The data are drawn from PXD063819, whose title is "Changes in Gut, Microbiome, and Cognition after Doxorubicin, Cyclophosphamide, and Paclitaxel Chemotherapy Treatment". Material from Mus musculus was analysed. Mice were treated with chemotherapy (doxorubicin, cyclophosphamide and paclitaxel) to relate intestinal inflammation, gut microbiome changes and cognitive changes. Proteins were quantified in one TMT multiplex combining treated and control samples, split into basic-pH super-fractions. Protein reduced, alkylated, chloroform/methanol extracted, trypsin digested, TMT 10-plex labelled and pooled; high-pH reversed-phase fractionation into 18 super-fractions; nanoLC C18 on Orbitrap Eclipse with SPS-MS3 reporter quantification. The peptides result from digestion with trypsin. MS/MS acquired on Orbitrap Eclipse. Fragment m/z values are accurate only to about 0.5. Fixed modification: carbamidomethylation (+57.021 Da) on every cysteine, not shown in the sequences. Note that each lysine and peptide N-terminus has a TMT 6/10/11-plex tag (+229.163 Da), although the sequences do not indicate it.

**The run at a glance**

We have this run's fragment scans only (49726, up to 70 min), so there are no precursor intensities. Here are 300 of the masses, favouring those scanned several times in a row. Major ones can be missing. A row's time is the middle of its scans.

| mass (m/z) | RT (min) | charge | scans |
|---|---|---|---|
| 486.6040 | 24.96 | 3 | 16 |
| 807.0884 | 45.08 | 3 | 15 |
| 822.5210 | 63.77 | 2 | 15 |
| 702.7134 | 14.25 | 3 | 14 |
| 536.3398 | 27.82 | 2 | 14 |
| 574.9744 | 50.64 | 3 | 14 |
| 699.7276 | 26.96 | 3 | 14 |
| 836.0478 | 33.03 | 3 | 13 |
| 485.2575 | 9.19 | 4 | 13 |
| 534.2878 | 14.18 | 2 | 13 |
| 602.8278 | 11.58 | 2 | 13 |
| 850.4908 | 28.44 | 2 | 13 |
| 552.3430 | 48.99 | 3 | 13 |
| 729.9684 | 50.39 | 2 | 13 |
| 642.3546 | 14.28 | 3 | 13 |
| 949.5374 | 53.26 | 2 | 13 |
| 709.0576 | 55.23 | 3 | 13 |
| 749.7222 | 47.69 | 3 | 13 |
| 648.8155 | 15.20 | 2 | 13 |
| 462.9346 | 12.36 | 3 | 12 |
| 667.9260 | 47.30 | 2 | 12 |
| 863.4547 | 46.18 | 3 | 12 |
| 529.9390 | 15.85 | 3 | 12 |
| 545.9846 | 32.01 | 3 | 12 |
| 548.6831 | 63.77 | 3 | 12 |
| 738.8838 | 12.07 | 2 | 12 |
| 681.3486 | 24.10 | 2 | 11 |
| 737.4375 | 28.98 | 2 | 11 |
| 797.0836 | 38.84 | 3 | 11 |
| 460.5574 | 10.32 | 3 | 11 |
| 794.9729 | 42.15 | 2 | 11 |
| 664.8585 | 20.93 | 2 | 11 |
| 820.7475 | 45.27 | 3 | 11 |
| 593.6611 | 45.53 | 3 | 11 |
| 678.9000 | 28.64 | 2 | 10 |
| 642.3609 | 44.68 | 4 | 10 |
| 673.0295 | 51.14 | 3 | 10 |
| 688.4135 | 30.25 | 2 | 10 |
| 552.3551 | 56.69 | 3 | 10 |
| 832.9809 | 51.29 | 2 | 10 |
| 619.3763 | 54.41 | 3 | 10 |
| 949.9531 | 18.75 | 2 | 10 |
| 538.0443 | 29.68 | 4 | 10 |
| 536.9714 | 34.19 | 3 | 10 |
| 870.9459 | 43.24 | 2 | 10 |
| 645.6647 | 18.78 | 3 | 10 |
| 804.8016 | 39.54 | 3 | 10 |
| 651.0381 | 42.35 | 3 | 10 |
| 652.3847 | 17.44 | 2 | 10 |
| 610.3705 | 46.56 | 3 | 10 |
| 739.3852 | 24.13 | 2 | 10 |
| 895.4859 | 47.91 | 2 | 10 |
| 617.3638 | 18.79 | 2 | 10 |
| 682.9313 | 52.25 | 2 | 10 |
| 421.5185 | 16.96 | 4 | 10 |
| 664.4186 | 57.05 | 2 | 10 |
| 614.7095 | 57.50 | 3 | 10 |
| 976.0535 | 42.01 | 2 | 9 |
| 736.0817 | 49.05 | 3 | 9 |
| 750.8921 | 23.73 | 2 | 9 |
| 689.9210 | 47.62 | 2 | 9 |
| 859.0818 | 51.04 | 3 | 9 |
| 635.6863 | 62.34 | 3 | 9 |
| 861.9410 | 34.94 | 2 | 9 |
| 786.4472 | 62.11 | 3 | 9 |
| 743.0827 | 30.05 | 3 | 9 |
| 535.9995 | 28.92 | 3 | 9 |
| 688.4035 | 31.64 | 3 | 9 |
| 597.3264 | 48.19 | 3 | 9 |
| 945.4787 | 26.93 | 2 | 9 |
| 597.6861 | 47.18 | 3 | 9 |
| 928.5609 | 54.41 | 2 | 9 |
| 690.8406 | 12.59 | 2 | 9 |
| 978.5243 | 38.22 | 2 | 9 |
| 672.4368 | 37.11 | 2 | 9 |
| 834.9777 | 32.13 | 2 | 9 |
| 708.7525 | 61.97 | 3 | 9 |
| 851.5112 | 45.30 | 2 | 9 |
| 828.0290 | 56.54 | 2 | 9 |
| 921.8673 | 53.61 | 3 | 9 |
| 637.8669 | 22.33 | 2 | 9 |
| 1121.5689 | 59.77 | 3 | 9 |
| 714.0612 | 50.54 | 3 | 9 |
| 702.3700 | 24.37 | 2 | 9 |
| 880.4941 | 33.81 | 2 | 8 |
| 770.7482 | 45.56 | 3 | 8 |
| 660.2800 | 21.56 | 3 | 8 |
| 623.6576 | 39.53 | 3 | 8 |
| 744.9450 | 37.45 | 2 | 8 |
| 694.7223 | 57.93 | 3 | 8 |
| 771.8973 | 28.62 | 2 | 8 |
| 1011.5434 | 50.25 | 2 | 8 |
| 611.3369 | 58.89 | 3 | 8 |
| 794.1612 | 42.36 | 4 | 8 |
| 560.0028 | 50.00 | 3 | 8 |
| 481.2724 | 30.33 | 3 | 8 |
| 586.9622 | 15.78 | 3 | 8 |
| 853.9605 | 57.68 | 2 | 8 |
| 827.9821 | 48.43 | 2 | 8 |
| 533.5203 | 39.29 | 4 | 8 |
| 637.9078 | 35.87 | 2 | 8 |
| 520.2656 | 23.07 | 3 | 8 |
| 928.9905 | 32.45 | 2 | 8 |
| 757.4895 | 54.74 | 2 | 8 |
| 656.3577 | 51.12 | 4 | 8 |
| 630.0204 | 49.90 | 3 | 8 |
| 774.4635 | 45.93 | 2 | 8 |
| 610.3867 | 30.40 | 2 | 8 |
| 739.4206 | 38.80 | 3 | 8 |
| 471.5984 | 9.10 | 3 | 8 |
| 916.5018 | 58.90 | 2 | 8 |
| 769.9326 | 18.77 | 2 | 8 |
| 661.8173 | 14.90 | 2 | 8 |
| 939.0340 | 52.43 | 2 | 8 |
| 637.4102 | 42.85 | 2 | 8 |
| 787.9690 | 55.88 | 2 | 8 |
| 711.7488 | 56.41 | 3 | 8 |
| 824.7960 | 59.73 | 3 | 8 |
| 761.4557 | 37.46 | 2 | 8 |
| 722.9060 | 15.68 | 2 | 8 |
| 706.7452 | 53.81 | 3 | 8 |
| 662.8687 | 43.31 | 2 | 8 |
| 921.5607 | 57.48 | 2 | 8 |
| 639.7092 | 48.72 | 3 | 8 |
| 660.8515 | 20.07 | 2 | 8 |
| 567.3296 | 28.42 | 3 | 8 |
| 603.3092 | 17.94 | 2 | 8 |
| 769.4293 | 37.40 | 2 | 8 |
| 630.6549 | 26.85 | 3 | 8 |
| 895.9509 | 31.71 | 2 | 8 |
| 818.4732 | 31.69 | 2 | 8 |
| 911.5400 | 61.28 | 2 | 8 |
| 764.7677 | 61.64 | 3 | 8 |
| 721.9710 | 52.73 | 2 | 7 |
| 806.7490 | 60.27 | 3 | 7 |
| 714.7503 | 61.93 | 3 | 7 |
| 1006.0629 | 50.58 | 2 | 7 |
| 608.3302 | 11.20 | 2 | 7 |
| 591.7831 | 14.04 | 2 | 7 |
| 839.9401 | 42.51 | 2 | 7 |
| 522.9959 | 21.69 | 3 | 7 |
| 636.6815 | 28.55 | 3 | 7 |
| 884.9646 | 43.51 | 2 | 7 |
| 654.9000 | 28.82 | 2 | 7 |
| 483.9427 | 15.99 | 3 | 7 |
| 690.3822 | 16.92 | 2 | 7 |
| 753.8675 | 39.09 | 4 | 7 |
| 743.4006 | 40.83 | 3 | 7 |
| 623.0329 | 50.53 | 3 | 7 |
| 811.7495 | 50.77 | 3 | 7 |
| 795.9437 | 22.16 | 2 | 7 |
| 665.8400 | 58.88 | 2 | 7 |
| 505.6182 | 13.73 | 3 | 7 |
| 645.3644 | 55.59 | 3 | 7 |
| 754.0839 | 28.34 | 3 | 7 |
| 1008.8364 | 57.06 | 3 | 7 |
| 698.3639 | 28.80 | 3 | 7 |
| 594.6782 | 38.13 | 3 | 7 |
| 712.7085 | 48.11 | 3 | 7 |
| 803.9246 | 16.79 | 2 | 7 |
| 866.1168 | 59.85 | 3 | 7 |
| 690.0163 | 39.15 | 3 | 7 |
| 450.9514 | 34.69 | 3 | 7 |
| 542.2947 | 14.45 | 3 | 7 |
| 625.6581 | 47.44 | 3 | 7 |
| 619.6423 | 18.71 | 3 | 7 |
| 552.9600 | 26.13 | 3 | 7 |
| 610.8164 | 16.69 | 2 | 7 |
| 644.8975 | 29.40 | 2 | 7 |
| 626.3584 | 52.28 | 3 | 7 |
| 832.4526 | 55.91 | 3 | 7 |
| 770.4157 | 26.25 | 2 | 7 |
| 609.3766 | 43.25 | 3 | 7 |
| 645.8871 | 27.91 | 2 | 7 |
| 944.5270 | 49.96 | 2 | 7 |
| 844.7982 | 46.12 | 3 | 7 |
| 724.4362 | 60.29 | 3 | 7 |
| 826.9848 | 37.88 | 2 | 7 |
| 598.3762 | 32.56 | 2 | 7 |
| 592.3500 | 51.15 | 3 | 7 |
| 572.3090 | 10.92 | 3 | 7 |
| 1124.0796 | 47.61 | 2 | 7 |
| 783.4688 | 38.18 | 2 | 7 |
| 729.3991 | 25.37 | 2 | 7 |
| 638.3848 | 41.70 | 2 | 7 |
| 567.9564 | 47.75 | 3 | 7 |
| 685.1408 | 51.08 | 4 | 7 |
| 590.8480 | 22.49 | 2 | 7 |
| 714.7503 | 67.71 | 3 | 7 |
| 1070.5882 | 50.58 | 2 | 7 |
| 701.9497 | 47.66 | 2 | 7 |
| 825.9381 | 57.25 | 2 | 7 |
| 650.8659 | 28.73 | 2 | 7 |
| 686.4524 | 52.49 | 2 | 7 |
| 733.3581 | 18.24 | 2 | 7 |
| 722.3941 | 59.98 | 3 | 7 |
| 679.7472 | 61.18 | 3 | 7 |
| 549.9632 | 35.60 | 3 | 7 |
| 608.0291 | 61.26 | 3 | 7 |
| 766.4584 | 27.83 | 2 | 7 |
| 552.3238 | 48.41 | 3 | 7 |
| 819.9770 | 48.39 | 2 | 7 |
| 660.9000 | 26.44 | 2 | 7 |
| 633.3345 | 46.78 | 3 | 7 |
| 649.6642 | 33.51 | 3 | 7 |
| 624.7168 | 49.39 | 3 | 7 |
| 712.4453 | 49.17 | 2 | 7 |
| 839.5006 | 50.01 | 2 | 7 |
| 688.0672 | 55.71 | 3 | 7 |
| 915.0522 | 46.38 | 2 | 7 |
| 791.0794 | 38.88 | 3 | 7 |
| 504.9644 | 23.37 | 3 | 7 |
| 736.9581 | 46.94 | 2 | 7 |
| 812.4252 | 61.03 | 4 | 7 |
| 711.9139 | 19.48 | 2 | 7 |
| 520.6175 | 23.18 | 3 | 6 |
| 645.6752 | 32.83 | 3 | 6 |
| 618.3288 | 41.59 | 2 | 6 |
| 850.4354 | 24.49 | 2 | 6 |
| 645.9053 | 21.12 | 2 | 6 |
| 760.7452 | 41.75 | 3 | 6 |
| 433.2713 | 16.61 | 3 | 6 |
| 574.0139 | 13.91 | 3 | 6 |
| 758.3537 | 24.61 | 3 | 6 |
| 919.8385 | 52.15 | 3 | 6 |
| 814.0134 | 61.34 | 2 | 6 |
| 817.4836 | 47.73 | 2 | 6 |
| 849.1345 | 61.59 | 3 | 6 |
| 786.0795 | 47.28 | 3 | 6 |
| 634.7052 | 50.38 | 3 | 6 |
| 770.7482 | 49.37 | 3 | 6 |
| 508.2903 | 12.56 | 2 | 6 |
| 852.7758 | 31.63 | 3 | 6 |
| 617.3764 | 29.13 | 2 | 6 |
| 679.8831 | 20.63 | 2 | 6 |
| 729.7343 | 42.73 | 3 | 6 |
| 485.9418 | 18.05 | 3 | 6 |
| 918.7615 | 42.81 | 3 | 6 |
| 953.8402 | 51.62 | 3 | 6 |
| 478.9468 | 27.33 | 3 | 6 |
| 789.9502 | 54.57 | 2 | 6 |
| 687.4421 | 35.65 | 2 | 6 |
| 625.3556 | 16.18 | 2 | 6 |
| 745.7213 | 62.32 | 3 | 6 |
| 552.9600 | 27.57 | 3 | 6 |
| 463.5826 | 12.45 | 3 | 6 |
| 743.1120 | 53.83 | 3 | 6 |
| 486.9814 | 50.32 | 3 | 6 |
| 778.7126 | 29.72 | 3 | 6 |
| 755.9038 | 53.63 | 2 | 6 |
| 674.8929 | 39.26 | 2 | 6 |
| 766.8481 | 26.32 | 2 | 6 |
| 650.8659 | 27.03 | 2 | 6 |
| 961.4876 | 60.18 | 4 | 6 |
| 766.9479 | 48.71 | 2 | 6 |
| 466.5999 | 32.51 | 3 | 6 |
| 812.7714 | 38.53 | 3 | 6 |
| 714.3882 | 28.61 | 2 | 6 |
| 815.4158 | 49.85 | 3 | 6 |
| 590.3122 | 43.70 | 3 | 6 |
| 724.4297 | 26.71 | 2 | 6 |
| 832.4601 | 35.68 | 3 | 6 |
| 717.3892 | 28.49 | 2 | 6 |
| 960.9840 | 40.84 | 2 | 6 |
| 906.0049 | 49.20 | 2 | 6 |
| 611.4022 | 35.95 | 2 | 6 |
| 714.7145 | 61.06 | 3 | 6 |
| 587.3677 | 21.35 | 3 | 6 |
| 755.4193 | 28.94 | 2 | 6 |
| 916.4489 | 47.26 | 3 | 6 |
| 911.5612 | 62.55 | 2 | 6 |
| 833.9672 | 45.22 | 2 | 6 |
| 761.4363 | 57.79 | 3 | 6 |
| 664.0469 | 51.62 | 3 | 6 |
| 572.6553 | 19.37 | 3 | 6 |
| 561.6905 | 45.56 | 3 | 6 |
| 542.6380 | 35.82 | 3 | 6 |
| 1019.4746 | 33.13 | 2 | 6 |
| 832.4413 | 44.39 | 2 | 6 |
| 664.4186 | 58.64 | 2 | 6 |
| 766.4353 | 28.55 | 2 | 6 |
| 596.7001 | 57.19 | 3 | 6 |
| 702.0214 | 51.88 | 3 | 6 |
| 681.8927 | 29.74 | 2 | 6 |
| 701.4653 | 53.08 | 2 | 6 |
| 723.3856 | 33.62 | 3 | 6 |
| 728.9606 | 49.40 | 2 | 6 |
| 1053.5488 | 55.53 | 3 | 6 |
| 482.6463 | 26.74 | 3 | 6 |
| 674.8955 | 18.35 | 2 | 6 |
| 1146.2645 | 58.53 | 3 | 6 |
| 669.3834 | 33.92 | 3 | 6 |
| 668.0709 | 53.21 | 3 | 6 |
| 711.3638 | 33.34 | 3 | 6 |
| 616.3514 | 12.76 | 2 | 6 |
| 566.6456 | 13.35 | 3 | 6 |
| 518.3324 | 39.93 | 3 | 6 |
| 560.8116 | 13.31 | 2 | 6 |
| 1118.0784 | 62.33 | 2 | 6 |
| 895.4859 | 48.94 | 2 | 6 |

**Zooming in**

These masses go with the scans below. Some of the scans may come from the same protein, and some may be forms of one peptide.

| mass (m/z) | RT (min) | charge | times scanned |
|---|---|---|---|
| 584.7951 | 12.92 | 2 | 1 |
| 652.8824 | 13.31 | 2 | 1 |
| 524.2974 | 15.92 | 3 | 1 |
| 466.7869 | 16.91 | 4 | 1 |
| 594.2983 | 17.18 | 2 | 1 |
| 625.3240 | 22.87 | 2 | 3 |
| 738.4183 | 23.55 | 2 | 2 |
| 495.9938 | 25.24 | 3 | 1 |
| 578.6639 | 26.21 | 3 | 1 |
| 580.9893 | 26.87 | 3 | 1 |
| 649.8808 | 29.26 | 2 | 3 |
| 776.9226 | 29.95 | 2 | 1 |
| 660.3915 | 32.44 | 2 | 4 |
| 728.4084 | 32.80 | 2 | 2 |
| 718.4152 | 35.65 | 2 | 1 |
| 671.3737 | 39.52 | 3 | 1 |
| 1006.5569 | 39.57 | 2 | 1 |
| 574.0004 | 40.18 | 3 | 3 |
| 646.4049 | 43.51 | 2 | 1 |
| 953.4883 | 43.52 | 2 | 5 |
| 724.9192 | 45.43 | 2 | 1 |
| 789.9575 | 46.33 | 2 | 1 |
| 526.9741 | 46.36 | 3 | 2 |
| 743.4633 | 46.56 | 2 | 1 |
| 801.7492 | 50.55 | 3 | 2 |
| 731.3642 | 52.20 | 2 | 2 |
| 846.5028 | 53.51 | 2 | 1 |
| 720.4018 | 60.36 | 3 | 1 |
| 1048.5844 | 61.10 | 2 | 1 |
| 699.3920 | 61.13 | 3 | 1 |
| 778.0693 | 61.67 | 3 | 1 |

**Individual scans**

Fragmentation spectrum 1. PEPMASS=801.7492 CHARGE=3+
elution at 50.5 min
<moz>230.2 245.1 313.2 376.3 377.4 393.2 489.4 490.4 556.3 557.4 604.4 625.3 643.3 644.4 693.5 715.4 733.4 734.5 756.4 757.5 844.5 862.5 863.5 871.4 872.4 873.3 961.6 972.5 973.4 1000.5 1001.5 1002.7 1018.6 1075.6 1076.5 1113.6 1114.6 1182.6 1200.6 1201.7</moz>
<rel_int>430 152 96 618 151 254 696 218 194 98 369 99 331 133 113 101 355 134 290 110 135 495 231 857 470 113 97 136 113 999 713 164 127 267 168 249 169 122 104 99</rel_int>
Hits: {"YYSLDELSQGGVEEDLK": "confident, 99%"}
Source protein: Serine/threonine-protein phosphatase CPPED1 (Cpped1, Q8BFS6)
Peak annotations:
1000.5 b6
871.4 b5
1001.5 b6 iso1
489.4 y2
376.3 y1
862.5 y5
872.4 b5 iso1
604.4 y3
733.4 y4
643.3 b3
756.4 b4
1075.6 y8
393.2 b1
1113.6 b7
863.5 y5 iso1
490.4 y2 iso1
556.3 b2
1114.6 b7 iso1
1076.5 y8 iso1
245.1 y2++
377.4 y1 iso1
972.5 a6
844.5 y5-H2O
734.5 y4 iso1
644.4 b3 iso1
1018.6 y7
1182.6 b8-H2O
693.5 b10++ or y11-H2O++
757.5 b4 iso1
1200.6 b8
715.4 y4-H2O
625.3 b3-H2O
1201.7 b8 iso1
961.6 y6

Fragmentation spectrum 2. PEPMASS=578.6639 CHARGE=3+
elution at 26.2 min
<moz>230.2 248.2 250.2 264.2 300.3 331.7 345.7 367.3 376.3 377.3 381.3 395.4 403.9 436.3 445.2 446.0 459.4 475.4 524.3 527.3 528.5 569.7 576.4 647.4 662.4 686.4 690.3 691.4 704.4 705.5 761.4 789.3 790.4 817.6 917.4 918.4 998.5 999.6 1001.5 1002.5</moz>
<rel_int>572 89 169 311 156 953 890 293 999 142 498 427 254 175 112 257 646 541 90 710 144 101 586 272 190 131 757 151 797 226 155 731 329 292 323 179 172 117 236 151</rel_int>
Hits: {"HCYVQLGATVK": "confident, 99%"}
Source protein: Unconventional myosin-VIIb (Myo7b, Q99MZ6)
Peak annotations:
376.3 y1
345.7 b3++
704.4 y5
690.3 b3
789.3 b4
527.3 b2
459.4 b5++
576.4 y3
475.4 y2
395.4 b4++
790.4 b4 iso1
917.4 b5
264.2 b2++
367.3 b1
817.6 y6
647.4 y4
705.5 y5 iso1
662.4 a3
918.4 b5 iso1
761.4 a4
691.4 b3 iso1
528.5 b2 iso1
377.3 y1 iso1
686.4 y5-H2O

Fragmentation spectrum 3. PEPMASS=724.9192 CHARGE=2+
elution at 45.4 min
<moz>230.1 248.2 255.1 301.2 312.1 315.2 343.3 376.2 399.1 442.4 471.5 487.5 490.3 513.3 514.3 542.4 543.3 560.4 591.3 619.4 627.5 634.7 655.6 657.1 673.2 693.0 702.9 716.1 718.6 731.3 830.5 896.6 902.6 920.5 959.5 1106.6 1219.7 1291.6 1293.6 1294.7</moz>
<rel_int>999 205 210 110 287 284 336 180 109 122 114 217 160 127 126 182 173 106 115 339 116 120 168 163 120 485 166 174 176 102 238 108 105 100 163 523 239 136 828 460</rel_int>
Hits: {"LFEVTTLSGPR": "confident, 99%"}
Source protein: Unconventional myosin-VIIb (Myo7b, Q99MZ6)
Peak annotations:
1106.6 y10
619.4 b3
343.3 b1
312.1 y3-NH3
315.2 a1
830.5 y8
255.1 y2-NH3
716.1 p-H2O++
959.5 y9
490.3 b2
591.3 a3
471.5 y9-H2O++
399.1 y4-NH3
902.6 b6-H2O
731.3 y7
920.5 b6

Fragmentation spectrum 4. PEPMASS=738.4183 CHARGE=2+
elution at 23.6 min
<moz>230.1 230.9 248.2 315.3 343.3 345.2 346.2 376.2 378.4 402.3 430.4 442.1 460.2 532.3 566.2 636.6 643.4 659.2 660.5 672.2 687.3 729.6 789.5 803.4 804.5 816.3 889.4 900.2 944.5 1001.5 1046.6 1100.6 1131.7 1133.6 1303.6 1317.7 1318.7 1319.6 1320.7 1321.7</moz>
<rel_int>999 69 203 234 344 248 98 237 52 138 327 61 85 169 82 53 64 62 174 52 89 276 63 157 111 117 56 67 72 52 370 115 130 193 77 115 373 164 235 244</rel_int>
Hits: {"LSPCEQGVK": "confident, 99%"}
Source protein: UPF0462 protein C4orf33 homolog (D3Ertd751e, Q8BGN2)
Peak annotations:
1046.6 y7
343.3 b1
430.4 b2
729.6 p-H2O++
376.2 y1
315.3 a1
1133.6 y8
660.5 y4
532.3 y3
402.3 a2
816.3 b5
1100.6 b8
687.3 b4
944.5 b6
643.4 y4-NH3
789.5 y5
1001.5 b7

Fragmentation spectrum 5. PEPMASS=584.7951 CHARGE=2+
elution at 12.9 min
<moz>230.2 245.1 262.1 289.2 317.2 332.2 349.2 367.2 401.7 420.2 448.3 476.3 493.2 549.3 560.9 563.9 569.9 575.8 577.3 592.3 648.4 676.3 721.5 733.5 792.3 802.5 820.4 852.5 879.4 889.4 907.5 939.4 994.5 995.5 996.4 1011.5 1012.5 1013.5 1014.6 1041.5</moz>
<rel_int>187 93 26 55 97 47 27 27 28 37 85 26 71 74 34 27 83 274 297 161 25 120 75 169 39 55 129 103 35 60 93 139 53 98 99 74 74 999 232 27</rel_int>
Hits: {"SMEVGSSSR": "confident, 99%"}
Source protein: Unconventional myosin-VIIb (Myo7b, Q99MZ6)
Peak annotations:
577.3 b3
575.8 p-H2O++
733.5 b5
592.3 y6
820.4 b6
676.3 b4
852.5 y8
317.2 b1
907.5 b7
245.1 y2-NH3
448.3 b2
721.5 y7
549.3 a3
493.2 y5
889.4 b7-H2O
289.2 a1
802.5 b6-H2O
994.5 b8
332.2 y3-NH3
420.2 a2
879.4 a7
349.2 y3
262.1 y2
476.3 y5-NH3
648.4 a4

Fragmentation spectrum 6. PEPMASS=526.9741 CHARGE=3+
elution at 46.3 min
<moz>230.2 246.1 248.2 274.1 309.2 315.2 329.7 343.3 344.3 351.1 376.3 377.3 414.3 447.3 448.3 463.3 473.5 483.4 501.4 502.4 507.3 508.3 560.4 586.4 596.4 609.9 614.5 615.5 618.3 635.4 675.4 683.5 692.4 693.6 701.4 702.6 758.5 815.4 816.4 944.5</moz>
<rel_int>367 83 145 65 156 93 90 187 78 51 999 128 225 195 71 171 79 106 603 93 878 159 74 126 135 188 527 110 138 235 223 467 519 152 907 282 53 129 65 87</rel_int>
Hits: {"IASLSWGQMK": "confident, 99%"}
Source protein: Mth938 domain-containing protein (Aamdc, Q8R0P4)
Peak annotations:
376.3 y1
701.4 b5
507.3 y2
501.4 b3
614.5 b4
692.4 y4
683.5 b5-H2O
702.6 b5 iso1
635.4 y3
414.3 b2
675.4 y4-NH3
609.9 y9-H2O++
343.3 b1
508.3 y2 iso1
693.6 y4 iso1
618.3 y3-NH3
596.4 b4-H2O
377.3 y1 iso1
586.4 a4
615.5 b4 iso1
483.4 b3-H2O or y6++
315.2 a1
502.4 b3 iso1
944.5 b7
351.1 b5++

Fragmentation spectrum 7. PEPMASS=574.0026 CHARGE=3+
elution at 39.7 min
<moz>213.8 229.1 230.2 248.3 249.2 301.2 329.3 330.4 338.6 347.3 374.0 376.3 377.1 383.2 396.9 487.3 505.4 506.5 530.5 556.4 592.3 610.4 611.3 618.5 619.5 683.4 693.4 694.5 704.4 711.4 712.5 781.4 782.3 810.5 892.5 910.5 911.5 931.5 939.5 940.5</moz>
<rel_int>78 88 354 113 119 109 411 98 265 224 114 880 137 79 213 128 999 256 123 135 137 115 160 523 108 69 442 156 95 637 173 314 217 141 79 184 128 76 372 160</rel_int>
Hits: {"VPPSTVEYLEK": "confident, 99%"}
Source protein: Mth938 domain-containing protein (Aamdc, Q8R0P4)
Peak annotations:
505.4 y2
376.3 y1
711.4 b5
618.5 y3
693.4 b5-H2O
329.3 b1
939.5 b7
781.4 y4
506.5 y2 iso1
347.3 b5-H2O++
396.9 b6-H2O++
910.5 y5
712.5 b5 iso1
940.5 b7 iso1
694.5 b5-H2O iso1
810.5 b6
377.1 y1 iso1
592.3 b4-H2O
487.3 y2-H2O
911.5 y5 iso1
610.4 b4
301.2 a1
619.5 y3 iso1
892.5 y5-H2O
213.8 b2++

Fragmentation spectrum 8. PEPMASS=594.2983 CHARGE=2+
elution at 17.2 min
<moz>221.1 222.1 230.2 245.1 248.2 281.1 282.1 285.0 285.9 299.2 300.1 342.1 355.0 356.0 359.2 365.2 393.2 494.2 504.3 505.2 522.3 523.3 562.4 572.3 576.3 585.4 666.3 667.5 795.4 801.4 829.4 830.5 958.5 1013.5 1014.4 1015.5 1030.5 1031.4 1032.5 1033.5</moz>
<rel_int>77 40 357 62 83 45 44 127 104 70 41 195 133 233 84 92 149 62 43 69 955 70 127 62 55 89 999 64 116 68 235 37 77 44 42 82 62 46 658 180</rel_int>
Hits: {"YTGDYPSR": "confident, 99%"}
Source protein: Unconventional myosin-VIIb (Myo7b, Q99MZ6)
Peak annotations:
666.3 b4
522.3 y4
829.4 b5
342.1 y3-NH3
393.2 b1
795.4 y7
365.2 a1
585.4 p-H2O++
359.2 y3
505.2 y4-NH3
801.4 a5
667.5 b4 iso1
245.1 y2-NH3
494.2 b2
1013.5 b7
504.3 y4-H2O
830.5 b5 iso1

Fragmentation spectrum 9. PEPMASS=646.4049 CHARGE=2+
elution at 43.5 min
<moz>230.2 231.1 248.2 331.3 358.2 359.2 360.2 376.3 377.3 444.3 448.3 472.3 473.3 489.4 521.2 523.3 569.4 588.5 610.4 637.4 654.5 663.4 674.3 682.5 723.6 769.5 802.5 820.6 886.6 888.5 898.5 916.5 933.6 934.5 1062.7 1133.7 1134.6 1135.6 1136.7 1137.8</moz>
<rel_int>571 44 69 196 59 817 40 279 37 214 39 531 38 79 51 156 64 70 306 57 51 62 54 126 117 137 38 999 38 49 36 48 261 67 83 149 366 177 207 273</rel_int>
Hits: {"ELPLSFK": "fairly confident, 95%", "ELPISFK": "doubtful, 5%"}
Source protein: UPF0462 protein C4orf33 homolog (D3Ertd751e, Q8BGN2) (or a close relative)
Peak annotations (best match):
820.6 y5
359.2 b1
472.3 b2
610.4 y3
376.3 y1
933.6 y6
444.3 a2
331.3 a1
523.3 y2
769.5 b5
682.5 b4
723.6 y4
934.5 y6 iso1
569.4 b3
358.2 y1-H2O
637.4 p-H2O++
654.5 a4
888.5 a6
916.5 b6
360.2 b1 iso1
802.5 y5-H2O
473.3 b2 iso1
377.3 y1 iso1
898.5 b6-H2O

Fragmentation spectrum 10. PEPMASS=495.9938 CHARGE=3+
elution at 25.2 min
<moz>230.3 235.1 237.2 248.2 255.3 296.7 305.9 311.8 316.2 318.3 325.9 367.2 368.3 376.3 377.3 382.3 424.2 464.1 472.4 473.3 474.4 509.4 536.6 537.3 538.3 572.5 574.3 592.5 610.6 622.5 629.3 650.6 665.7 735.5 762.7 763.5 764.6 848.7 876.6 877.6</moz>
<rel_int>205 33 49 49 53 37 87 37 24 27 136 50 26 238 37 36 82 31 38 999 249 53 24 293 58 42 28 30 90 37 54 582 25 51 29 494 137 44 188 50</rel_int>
Hits: {"HGLLLIHPK": "confident, 99%"}
Source protein: Unconventional myosin-VIIb (Myo7b, Q99MZ6)
Peak annotations:
473.3 y2
650.6 b4
763.5 b5
537.3 b3
474.4 y2 iso1
376.3 y1
876.6 b6
764.6 b5 iso1
325.9 b4++
610.6 y3
305.9 y3++
424.2 b2
538.3 b3 iso1
509.4 a3
367.2 b1
877.6 b6 iso1
237.2 y2++
377.3 y1 iso1
382.3 b5++
592.5 y3-H2O

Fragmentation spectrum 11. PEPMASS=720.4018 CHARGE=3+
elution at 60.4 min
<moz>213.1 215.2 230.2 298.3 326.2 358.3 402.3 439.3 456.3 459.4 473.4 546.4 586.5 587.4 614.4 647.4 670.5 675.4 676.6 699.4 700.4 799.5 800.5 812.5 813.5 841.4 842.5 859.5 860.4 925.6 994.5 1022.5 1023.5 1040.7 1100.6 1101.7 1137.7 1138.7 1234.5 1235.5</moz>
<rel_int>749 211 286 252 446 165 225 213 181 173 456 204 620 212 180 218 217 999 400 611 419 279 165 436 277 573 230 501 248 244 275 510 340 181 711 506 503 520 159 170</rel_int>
Hits: {"QTSEPSYPDILLIAINR": "confident, 99%"}
Source protein: Unconventional myosin-VIIb (Myo7b, Q99MZ6)
Peak annotations:
675.4 b4
586.5 y5
699.4 y6
841.4 b6-H2O
1022.5 b7
1137.7 y10
859.5 b6
473.4 y4
812.5 y7
1023.5 b7 iso1
230.2 b2++
813.5 y7 iso1
994.5 a7
860.4 b6 iso1
925.6 y8
842.5 b6-H2O iso1
402.3 y3
647.4 a4
587.4 y5 iso1
546.4 b3
1040.7 y9
456.3 y4-NH3
459.4 b2
358.3 b1
1234.5 b9

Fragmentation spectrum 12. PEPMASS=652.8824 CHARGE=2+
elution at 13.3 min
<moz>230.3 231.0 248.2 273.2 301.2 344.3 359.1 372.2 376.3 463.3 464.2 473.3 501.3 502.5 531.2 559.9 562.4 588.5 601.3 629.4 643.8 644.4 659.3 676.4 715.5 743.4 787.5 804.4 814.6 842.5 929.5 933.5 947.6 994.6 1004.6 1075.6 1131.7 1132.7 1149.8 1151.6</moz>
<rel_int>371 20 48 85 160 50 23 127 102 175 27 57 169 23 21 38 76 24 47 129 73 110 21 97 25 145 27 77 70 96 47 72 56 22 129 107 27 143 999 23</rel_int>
Hits: {"AAEQNVSK": "confident, 99%"}
Source protein: Unconventional myosin-VIIb (Myo7b, Q99MZ6)
Peak annotations:
463.3 y2
501.3 b3
301.2 b1
743.4 b5
629.4 b4
1004.6 y7
372.2 b2
376.3 y1
676.4 y4
842.5 b6
273.2 a1
804.4 y5
562.4 y3
933.5 y6
473.3 a3
344.3 a2
601.3 a4
929.5 b7
464.2 y2 iso1
787.5 y5-NH3
715.5 a5
502.5 b3 iso1
659.3 y4-NH3

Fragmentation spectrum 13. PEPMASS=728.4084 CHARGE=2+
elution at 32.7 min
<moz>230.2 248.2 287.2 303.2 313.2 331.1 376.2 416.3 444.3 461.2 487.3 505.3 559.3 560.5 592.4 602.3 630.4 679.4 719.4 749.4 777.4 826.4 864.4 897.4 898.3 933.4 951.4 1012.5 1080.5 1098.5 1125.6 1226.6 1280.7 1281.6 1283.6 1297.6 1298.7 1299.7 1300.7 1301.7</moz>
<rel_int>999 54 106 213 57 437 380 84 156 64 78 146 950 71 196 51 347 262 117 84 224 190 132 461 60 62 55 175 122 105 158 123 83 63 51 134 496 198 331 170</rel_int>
Hits: {"TLDAFSSEK": "confident, 99%"}
Source protein: Serine/threonine-protein phosphatase CPPED1 (Cpped1, Q8BFS6)
Peak annotations:
559.3 b3
897.4 y6
331.1 b1
376.2 y1
630.4 b4
679.4 y4
777.4 b5
303.2 a1
592.4 y3
826.4 y5
1012.5 y7
1125.6 y8
444.3 b2
505.3 y2
864.4 b6
1080.5 b8
719.4 p-H2O++
416.3 a2
749.4 a5
487.3 y2-H2O
933.4 b7-H2O
898.3 y6 iso1
951.4 b7
602.3 a4

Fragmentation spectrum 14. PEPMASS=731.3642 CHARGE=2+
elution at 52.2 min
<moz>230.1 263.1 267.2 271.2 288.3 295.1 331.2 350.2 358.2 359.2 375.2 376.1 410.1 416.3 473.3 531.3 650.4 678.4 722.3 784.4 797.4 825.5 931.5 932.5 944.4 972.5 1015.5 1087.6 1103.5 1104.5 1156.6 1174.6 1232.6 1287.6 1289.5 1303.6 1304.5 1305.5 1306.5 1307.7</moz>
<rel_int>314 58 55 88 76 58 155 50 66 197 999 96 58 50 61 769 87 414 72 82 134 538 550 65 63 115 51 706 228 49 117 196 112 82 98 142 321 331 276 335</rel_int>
Hits: {"EGDFFFDSLR": "confident, 99%"}
Source protein: Unconventional myosin-VIIb (Myo7b, Q99MZ6)
Peak annotations:
375.2 y3
531.3 b3
1087.6 b7
931.5 y7
825.5 b5
678.4 b4
1103.5 y9
359.2 b1
1174.6 b8
331.2 a1
797.4 a5
1156.6 b8-H2O
972.5 b6
376.1 y3 iso1
271.2 y2-NH3
650.4 a4
1287.6 b9
784.4 y6
288.3 y2
722.3 p-H2O++
358.2 y3-NH3
932.5 y7 iso1
944.4 a6
473.3 y4-NH3
416.3 b2
1104.5 y9 iso1

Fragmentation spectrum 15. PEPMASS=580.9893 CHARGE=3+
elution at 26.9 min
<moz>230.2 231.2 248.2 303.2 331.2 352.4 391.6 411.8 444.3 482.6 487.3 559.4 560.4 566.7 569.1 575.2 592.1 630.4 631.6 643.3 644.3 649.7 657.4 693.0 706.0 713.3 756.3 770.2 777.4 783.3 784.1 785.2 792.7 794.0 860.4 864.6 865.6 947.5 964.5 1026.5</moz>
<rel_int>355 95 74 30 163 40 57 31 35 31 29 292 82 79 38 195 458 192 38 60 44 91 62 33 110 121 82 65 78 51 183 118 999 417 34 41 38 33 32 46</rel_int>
Against scan 13, the neutral mass is about 285.14 Da heavier. The peaks in common include scan 13's b1, b2, b3, b4, b5 and b6. Moved by the same mass: scan 13's y4 to 964.5 (y6 here).
Hits: {"TLDAFSSEKER": "confident, 99%"}
Source protein: Serine/threonine-protein phosphatase CPPED1 (Cpped1, Q8BFS6)
Peak annotations:
592.1 y8++
559.4 b3
575.2 p-H2O+++
630.4 b4
784.1 b10++
331.2 b1
706.0 y10++
649.7 y9++
560.4 b3 iso1
777.4 b5
643.3 y3-H2O
864.6 b6
631.6 b4 iso1
444.3 b2
947.5 y6-NH3
964.5 y6
482.6 y6++
303.2 a1

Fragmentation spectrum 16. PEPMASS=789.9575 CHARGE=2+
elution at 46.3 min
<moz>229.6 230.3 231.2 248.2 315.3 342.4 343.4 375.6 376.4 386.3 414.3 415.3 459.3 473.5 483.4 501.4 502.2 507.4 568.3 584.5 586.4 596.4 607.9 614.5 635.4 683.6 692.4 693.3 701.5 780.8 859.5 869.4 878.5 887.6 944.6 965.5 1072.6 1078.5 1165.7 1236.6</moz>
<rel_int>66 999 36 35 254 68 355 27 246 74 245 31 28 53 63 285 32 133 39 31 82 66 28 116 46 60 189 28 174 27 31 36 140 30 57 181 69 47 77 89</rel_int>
Same neutral mass as scan 6, at another charge and at about the same time. The peaks in common include that scan's b3, b4, b5, b7, y1, y2, y3 and y4.
Hits: {"IASLSWGQMK": "confident, 99%"}
Source protein: Mth938 domain-containing protein (Aamdc, Q8R0P4)
Peak annotations:
343.4 b1
501.4 b3
315.3 a1
376.4 y1
414.3 b2
692.4 y4
965.5 y6
701.5 b5
878.5 y5
507.4 y2
614.5 b4
1236.6 y9
586.4 a4
1165.7 y8
386.3 a2
1072.6 b8
596.4 b4-H2O
944.6 b7
473.5 a3
1078.5 y7
635.4 y3
502.2 b3 iso1
859.5 a6
415.3 b2 iso1
887.6 b6
693.3 y4 iso1

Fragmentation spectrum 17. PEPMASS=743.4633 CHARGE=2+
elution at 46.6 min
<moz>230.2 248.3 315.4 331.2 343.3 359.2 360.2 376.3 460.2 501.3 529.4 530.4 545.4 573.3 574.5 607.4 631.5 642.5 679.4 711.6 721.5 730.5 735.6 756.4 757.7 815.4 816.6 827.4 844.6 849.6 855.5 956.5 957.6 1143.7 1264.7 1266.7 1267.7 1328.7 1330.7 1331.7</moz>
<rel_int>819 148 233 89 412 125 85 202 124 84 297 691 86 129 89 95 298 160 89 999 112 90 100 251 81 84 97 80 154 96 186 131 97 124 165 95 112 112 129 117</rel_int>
Hits: {"LWLNVTPGK": "confident, 99%"}
Source protein: Unconventional myosin-VIIb (Myo7b, Q99MZ6)
Peak annotations:
530.4 y3
343.3 b1
631.5 y4
529.4 b2
756.4 b4
315.4 a1
376.3 y1
855.5 b5
642.5 b3
844.6 y6
956.5 b6
1143.7 y8
730.5 y5
501.3 a2

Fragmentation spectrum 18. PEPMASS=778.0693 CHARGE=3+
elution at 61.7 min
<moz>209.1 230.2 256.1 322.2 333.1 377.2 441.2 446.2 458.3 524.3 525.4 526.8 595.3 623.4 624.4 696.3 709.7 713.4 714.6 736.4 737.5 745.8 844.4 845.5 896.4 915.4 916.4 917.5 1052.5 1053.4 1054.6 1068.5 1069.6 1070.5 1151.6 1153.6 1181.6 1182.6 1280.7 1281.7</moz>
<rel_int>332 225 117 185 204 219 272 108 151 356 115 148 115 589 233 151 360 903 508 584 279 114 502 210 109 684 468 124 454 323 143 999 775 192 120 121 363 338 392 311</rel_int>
Hits: {"FFVLCGDLVHAMPGTPWR": "confident, 99%"}
Source protein: Serine/threonine-protein phosphatase CPPED1 (Cpped1, Q8BFS6)
Peak annotations:
1068.5 b7
713.4 y6
1069.6 b7 iso1
915.4 y8
623.4 b3
736.4 b4
714.6 y6 iso1
844.4 y7
916.4 y8 iso1
1052.5 y9
1280.7 b9
1181.6 b8
709.7 b10++
524.3 b2
1182.6 b8 iso1
1053.4 y9 iso1
1281.7 b9 iso1
737.5 b4 iso1
441.2 y3-NH3
624.4 b3 iso1
377.2 b1
845.5 y7 iso1
696.3 y6-NH3
458.3 y3
526.8 y9++
1153.6 a8
1151.6 y10
525.4 b2 iso1
595.3 a3
896.4 b5

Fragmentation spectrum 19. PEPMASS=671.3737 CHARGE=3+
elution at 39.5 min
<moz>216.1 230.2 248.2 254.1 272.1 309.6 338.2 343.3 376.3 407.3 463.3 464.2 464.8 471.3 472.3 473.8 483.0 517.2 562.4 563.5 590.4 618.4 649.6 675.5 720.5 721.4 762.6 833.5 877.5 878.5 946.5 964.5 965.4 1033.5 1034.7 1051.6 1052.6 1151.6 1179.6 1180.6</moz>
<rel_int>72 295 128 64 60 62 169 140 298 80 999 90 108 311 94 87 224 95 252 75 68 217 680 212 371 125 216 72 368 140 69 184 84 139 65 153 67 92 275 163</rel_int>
Hits: {"IQFGSDSSQLASVSK": "confident, 99%"}
Source protein: Unconventional myosin-VIIb (Myo7b, Q99MZ6)
Peak annotations:
463.3 y2
649.6 y4
720.5 y5
877.5 b6
471.3 b2
376.3 y1
1179.6 b9
562.4 y3
483.0 b7++
618.4 b3
762.6 b5 or y13-H2O++
675.5 b4
964.5 b7
338.2 b4++
1180.6 b9 iso1
1051.6 b8
878.5 b6 iso1
343.3 b1
1033.5 b8-H2O
721.4 y5 iso1
472.3 b2 iso1
464.2 y2 iso1
473.8 b7-H2O++
965.4 b7 iso1
563.5 y3 iso1
833.5 y6
946.5 b7-H2O
1052.6 b8 iso1
1034.7 b8-H2O iso1
309.6 b3++

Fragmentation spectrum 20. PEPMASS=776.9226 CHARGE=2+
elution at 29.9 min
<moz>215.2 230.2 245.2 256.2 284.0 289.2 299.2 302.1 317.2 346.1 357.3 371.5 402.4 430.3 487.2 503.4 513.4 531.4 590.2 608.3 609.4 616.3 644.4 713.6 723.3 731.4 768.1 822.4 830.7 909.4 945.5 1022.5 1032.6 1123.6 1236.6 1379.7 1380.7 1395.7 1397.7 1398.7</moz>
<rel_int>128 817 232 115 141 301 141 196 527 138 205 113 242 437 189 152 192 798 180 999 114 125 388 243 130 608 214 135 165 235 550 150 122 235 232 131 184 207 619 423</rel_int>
Hits: {"SLTISVDSASTSR": "confident, 99%"}
Source protein: Unconventional myosin-VIIb (Myo7b, Q99MZ6)
Peak annotations:
608.3 y6
531.4 b3
731.4 b5
945.5 b7
317.2 b1
430.3 b2
644.4 b4
289.2 a1
402.4 a2
909.4 y9
1123.6 y11
1236.6 y12
245.2 y2-NH3
768.1 p-H2O++
513.4 b3-H2O
830.7 b6
503.4 a3
1022.5 y10
346.1 y3-NH3
822.4 y8
723.3 y7
616.3 a4
1032.6 b8
609.4 y6 iso1

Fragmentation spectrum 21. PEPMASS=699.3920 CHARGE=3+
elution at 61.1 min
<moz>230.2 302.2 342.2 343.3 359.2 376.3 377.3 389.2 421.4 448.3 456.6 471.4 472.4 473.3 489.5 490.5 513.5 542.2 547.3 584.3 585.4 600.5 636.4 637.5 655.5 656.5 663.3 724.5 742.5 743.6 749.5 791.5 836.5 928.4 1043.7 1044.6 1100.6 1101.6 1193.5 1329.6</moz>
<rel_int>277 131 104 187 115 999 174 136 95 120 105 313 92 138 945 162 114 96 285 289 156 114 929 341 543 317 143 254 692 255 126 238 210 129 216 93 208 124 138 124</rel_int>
Hits: {"LQLASWDGCSLFIK": "confident, 99%"}
Source protein: Unconventional myosin-VIIb (Myo7b, Q99MZ6)
Peak annotations:
376.3 y1
489.5 y2
636.4 y3
742.5 b5
655.5 b4
637.5 y3 iso1
471.4 b2 or y2-H2O
584.3 b3
743.6 b5 iso1
724.5 b5-H2O
1043.7 b7
836.5 y5
1100.6 b8
343.3 b1
377.3 y1 iso1
490.5 y2 iso1
928.4 b6
749.5 y4
1101.6 b8 iso1
513.5 b7-H2O++
1044.6 b7 iso1

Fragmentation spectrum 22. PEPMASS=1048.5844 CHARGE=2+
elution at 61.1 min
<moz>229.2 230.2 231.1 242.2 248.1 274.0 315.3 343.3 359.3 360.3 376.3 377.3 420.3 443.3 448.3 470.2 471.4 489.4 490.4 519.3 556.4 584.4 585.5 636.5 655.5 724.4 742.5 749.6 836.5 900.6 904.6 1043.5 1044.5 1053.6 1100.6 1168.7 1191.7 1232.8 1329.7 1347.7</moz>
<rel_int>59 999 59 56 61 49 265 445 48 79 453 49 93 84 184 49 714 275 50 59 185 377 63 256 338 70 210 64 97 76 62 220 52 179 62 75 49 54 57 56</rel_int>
The same neutral mass as scan 21, at another charge and at about the same time. The peaks in common include scan 21's b5, b7, b8, y1, y2, y3, y4 and y5.
Hits: {"LQLASWDGCSLFIK": "confident, 99%"}
Source protein: Unconventional myosin-VIIb (Myo7b, Q99MZ6)
Peak annotations:
471.4 b2 or y2-H2O
376.3 y1
343.3 b1
584.4 b3
655.5 b4
489.4 y2
315.3 a1
636.5 y3
1043.5 b7
742.5 b5
556.4 a3
1053.6 y7
836.5 y5
443.3 a2
900.6 a6
1168.7 y8
724.4 b5-H2O
749.6 y4
585.5 b3 iso1
1100.6 b8
1329.7 b10-H2O
1347.7 b10
1044.5 b7 iso1
490.4 y2 iso1
377.3 y1 iso1
359.3 y1-NH3

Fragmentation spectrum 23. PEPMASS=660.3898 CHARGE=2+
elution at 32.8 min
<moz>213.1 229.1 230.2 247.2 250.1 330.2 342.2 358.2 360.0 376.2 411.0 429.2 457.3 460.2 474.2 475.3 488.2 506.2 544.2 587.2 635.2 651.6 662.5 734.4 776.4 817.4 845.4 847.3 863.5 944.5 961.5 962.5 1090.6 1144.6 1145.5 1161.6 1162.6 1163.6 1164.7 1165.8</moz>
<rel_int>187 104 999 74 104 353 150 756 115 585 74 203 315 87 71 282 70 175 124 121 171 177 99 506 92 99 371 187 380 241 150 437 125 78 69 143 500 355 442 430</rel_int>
Hits: {"QVSDWVK": "confident, 99%"}
Source protein: Unconventional myosin-VIIb (Myo7b, Q99MZ6)
Peak annotations:
358.2 b1
376.2 y1
962.5 y6
863.5 y5
845.4 b5
330.2 a1
457.3 b2
475.3 y2
944.5 b6
429.2 a2
651.6 p-H2O++
544.2 b3
817.4 a5
776.4 y4

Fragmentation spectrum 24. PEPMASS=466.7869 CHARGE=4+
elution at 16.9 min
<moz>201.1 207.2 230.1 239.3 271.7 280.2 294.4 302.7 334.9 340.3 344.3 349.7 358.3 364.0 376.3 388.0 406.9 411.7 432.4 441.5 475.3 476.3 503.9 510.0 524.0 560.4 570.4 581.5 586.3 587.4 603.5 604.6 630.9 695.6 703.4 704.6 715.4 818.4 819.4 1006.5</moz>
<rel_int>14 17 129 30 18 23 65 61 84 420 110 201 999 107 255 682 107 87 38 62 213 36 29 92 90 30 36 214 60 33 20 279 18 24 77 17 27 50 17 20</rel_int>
Hits: {"KQPPHDVEVK": "confident, 99%"}
Source protein: Unconventional myosin-VIIb (Myo7b, Q99MZ6)
Peak annotations:
358.3 b2++ or y1-H2O
388.0 b6+++
376.3 y1
581.5 b6++
475.3 y2
406.9 b3++
524.0 b5++
703.4 y4
294.4 b1++
302.7 y3++
586.3 y3-H2O
818.4 y5
476.3 y2 iso1
715.4 b2
695.6 b8++
819.4 y5 iso1
704.6 y4 iso1

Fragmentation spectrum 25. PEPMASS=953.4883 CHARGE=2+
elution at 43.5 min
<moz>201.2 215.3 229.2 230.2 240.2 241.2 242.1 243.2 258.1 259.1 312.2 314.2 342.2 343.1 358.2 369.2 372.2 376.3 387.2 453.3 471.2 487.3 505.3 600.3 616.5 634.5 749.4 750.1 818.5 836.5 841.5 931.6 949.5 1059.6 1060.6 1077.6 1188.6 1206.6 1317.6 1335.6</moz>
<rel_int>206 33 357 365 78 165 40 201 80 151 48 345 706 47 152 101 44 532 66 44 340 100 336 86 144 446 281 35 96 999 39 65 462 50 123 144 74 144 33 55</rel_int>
Hits: {"LEEM[Oxidation]SNQVLQWQR": "fairly confident, 90%"}
Source protein: Polyamine-modulated factor 1-binding protein 1 (Pmfbp1, Q9WVQ0)
Peak annotations:
949.5 b6
471.2 y3-H2O
1077.6 b7
1060.6 b7-NH3
600.3 y4-NH3
931.6 b6-H2O
1059.6 b7-H2O

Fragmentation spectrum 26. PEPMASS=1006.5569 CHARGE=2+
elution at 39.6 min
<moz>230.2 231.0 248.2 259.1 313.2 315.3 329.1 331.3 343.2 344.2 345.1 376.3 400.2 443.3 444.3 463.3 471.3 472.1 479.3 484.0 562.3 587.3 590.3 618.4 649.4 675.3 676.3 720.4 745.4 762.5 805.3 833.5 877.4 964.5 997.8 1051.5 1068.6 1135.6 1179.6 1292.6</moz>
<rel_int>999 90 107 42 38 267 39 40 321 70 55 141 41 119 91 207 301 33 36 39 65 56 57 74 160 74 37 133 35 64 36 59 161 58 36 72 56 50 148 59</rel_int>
Same neutral mass as scan 19, at another charge and at about the same time. The peaks in common include that scan's b8, b9, y1, y2, y3, y4, y5 and y6.
Hits: {"IQFGSDSSQLASVSK": "confident, 99%"}
Source protein: Unconventional myosin-VIIb (Myo7b, Q99MZ6)
Peak annotations:
343.2 b1
471.3 b2
315.3 a1
463.3 y2
877.4 b6
649.4 y4
1179.6 b9
376.3 y1
720.4 y5
443.3 a2
675.3 b4
618.4 b3
1051.5 b8
562.3 y3
762.5 b5
1292.6 b10
833.5 y6
964.5 b7
1135.6 y9
676.3 b4 iso1
745.4 b5-NH3
472.1 b2 iso1

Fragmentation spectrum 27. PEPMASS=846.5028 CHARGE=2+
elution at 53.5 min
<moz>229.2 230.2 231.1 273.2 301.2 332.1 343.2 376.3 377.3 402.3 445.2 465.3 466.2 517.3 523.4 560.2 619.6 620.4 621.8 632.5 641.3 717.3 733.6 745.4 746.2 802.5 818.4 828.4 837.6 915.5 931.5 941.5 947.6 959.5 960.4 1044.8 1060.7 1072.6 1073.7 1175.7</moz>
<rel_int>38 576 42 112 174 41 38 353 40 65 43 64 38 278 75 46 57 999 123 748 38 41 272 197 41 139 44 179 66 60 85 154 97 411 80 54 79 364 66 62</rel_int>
Hits: {"ATDDITLLPFK": "confident, 99%"}
Source protein: Unconventional myosin-VIIb (Myo7b, Q99MZ6)
Peak annotations:
620.4 y3
632.5 b4
959.5 b7
1072.6 b8
376.3 y1
517.3 b3
733.6 y4
745.4 b5
828.4 b6-H2O
301.2 b1
941.5 b7-H2O
273.2 a1
947.6 y6
931.5 a7
960.4 b7 iso1
1060.7 y7
523.4 y2
837.6 p-H2O++
1073.7 b8 iso1
402.3 b2
1175.7 y8
818.4 a6
717.3 a5
377.3 y1 iso1

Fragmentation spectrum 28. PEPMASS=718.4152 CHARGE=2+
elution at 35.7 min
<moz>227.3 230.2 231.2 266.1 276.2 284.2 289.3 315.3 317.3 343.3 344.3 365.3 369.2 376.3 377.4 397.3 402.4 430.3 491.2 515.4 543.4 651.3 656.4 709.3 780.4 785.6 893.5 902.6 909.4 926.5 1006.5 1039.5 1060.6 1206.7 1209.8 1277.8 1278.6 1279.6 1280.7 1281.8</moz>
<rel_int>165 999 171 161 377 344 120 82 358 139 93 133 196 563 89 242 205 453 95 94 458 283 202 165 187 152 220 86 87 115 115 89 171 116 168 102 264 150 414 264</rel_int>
Hits: {"SLLLECDK": "confident, 99%"}
Source protein: Unconventional myosin-VIIb (Myo7b, Q99MZ6)
Peak annotations:
376.3 y1
543.4 b3
430.3 b2
317.3 b1
651.3 y3
893.5 y5
402.4 a2
656.4 b4
780.4 y4
1060.6 b7
709.3 p-H2O++
785.6 b5
289.3 a1
1006.5 y6
491.2 y2
515.4 a3
377.4 y1 iso1

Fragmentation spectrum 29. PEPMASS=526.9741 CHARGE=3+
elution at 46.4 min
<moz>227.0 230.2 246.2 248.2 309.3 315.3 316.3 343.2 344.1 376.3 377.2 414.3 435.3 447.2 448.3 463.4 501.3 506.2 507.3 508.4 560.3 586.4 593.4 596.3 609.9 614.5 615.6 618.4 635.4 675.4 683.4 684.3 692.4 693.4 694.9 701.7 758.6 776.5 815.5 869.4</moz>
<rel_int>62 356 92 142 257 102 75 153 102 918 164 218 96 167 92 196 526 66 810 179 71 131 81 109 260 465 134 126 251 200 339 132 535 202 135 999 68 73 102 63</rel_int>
The same precursor as scan 6 and at about the same time. The peaks in common include that scan's b1, b2, b3, b4, y1, y2, y3 and y4.
Hits: {"IASLSWGQMK": "confident, 99%"}
Source protein: Mth938 domain-containing protein (Aamdc, Q8R0P4)
Peak annotations:
376.3 y1
507.3 y2
692.4 y4
501.3 b3
614.5 b4
609.9 y9-H2O++
635.4 y3
414.3 b2
693.4 y4 iso1
675.4 y4-NH3
508.4 y2 iso1
377.2 y1 iso1
343.2 b1
615.6 b4 iso1
596.3 b4-H2O
315.3 a1
435.3 b6-H2O++
593.4 b9-H2O++
869.4 b6-H2O

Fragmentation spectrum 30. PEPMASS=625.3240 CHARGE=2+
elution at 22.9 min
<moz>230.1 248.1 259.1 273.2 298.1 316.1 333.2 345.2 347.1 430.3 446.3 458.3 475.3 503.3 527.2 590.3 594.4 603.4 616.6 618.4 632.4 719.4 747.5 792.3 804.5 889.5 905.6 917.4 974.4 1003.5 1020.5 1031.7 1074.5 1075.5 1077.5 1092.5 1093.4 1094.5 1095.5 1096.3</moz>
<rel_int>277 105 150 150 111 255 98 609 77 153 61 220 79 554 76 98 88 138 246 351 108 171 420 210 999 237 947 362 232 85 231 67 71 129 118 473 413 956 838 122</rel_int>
Hits: {"DLCEGIGTR": "confident, 99%"}
Source protein: Unconventional myosin-VIIb (Myo7b, Q99MZ6)
Peak annotations:
804.5 b5
905.6 y8
345.2 b1
503.3 y5
747.5 b4
917.4 b6
618.4 b3
316.1 y3-NH3
616.6 p-H2O++
889.5 a6
974.4 b7
458.3 b2
792.3 y7
719.4 a4
430.3 a2
259.1 y2-NH3
1075.5 b8
632.4 y6
590.3 a3
333.2 y3
446.3 y4

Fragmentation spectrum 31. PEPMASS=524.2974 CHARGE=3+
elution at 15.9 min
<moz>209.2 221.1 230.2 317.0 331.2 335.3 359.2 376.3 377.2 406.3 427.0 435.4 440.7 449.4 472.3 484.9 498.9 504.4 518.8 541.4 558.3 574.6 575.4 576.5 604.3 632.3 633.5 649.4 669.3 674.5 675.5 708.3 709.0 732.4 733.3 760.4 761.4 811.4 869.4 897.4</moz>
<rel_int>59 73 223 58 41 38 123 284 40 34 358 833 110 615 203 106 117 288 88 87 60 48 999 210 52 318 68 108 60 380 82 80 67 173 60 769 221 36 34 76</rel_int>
Hits: {"EICQHVAQK": "confident, 99%"}
Source protein: Unconventional myosin-VIIb (Myo7b, Q99MZ6)
Peak annotations:
575.4 y3
760.4 b4
449.4 b5++
674.5 y4
632.3 b3
504.4 y2
376.3 y1
761.4 b4 iso1
576.5 y3 iso1
472.3 b2
359.2 b1
498.9 b6++
675.5 y4 iso1
897.4 b5
633.5 b3 iso1
558.3 y3-NH3
604.3 a3
331.2 a1
377.2 y1 iso1
811.4 y5
406.3 y5++

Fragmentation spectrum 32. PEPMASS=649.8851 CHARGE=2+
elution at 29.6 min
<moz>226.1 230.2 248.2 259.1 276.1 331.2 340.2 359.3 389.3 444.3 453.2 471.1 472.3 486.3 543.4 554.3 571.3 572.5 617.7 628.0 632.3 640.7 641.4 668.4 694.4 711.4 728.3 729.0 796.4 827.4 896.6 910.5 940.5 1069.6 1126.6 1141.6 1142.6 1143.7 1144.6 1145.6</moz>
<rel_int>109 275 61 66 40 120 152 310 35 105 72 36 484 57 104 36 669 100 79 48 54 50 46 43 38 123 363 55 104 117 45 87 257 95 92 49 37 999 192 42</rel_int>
Hits: {"ELVPQNLTR": "confident, 99%"}
Source protein: Unconventional myosin-VIIb (Myo7b, Q99MZ6)
Peak annotations:
571.3 b3
472.3 b2
728.3 y6
359.3 b1
940.5 y8
711.4 y6-NH3
331.2 a1
827.4 y7
444.3 a2
796.4 b5
543.4 a3
910.5 b6
259.1 y2-NH3
486.3 y4-NH3
668.4 b4
276.1 y2
554.3 b3-NH3
389.3 y3

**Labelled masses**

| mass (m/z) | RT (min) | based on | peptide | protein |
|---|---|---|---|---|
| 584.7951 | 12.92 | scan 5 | SMEVGSSSR | Myo7b |
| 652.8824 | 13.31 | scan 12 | AAEQNVSK | Myo7b |
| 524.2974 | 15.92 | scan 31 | EICQHVAQK | Myo7b |
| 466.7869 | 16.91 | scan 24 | KQPPHDVEVK | Myo7b |
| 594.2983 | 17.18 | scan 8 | YTGDYPSR | Myo7b |
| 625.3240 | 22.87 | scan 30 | DLCEGIGTR | Myo7b |
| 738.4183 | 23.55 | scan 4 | LSPCEQGVK | D3Ertd751e |
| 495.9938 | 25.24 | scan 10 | HGLLLIHPK | Myo7b |
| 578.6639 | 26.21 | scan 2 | HCYVQLGATVK | Myo7b |
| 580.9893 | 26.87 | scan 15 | TLDAFSSEKER | Cpped1 |
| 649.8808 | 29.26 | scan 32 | ELVPQNLTR | Myo7b |
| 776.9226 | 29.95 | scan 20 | SLTISVDSASTSR | Myo7b |
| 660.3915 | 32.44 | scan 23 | QVSDWVK | Myo7b |
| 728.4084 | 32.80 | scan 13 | TLDAFSSEK | Cpped1 |
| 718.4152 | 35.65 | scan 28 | SLLLECDK | Myo7b |
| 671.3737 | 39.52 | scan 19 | IQFGSDSSQLASVSK | Myo7b |
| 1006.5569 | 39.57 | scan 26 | IQFGSDSSQLASVSK | Myo7b |
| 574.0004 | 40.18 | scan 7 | VPPSTVEYLEK | Aamdc |
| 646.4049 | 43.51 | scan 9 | ELPLSFK | D3Ertd751e (or a close relative) |
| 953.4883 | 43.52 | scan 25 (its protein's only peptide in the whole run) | LEEM[Oxidation]SNQVLQWQR | Pmfbp1 (rests on one peptide) |
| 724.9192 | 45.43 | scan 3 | LFEVTTLSGPR | Myo7b |
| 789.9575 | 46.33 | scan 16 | IASLSWGQMK | Aamdc |
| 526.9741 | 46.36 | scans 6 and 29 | IASLSWGQMK | Aamdc |
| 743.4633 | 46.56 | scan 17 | LWLNVTPGK | Myo7b |
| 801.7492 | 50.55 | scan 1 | YYSLDELSQGGVEEDLK | Cpped1 |
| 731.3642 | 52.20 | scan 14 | EGDFFFDSLR | Myo7b |
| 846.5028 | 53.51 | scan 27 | ATDDITLLPFK | Myo7b |
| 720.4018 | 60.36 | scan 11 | QTSEPSYPDILLIAINR | Myo7b |
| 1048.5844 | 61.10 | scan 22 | LQLASWDGCSLFIK | Myo7b |
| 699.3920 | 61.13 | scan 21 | LQLASWDGCSLFIK | Myo7b |
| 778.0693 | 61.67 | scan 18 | FFVLCGDLVHAMPGTPWR | Cpped1 |

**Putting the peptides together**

- Scans 1, 13, 15 and 18: 4 peptides of Serine/threonine-protein phosphatase CPPED1 (Cpped1, Q8BFS6). These scans cover residues 17-27, 84-101 and 291-307 of its 312 residues.
- Scans 2, 3, 5, 8, 10, 11, 12, 14, 17, 19, 20, 21, 22, 23, 24, 26, 27, 28, 30, 31 and 32: 19 peptides of Unconventional myosin-VIIb (Myo7b, Q99MZ6). These scans cover residues 1205-1226, 1331-1341, 1408-1418, 1511-1521, 1674-1681, 1778-1795, 1809-1817, 1820-1842, 1852-1868, 1891-1899, 1938-1952, 1956-1964, 1974-1981 and 2013-2038 of its 2113 residues.
- Scans 4 and 9: 2 peptides of UPF0462 protein C4orf33 homolog (D3Ertd751e, Q8BGN2). These scans cover residues 23-31 and 100-106 of its 192 residues. 1 of the peptides could also come from a close relative.
- Scans 6, 7, 16 and 29: 2 peptides of Mth938 domain-containing protein (Aamdc, Q8R0P4). These scans cover residues 6-15 and 77-87 of its 122 residues.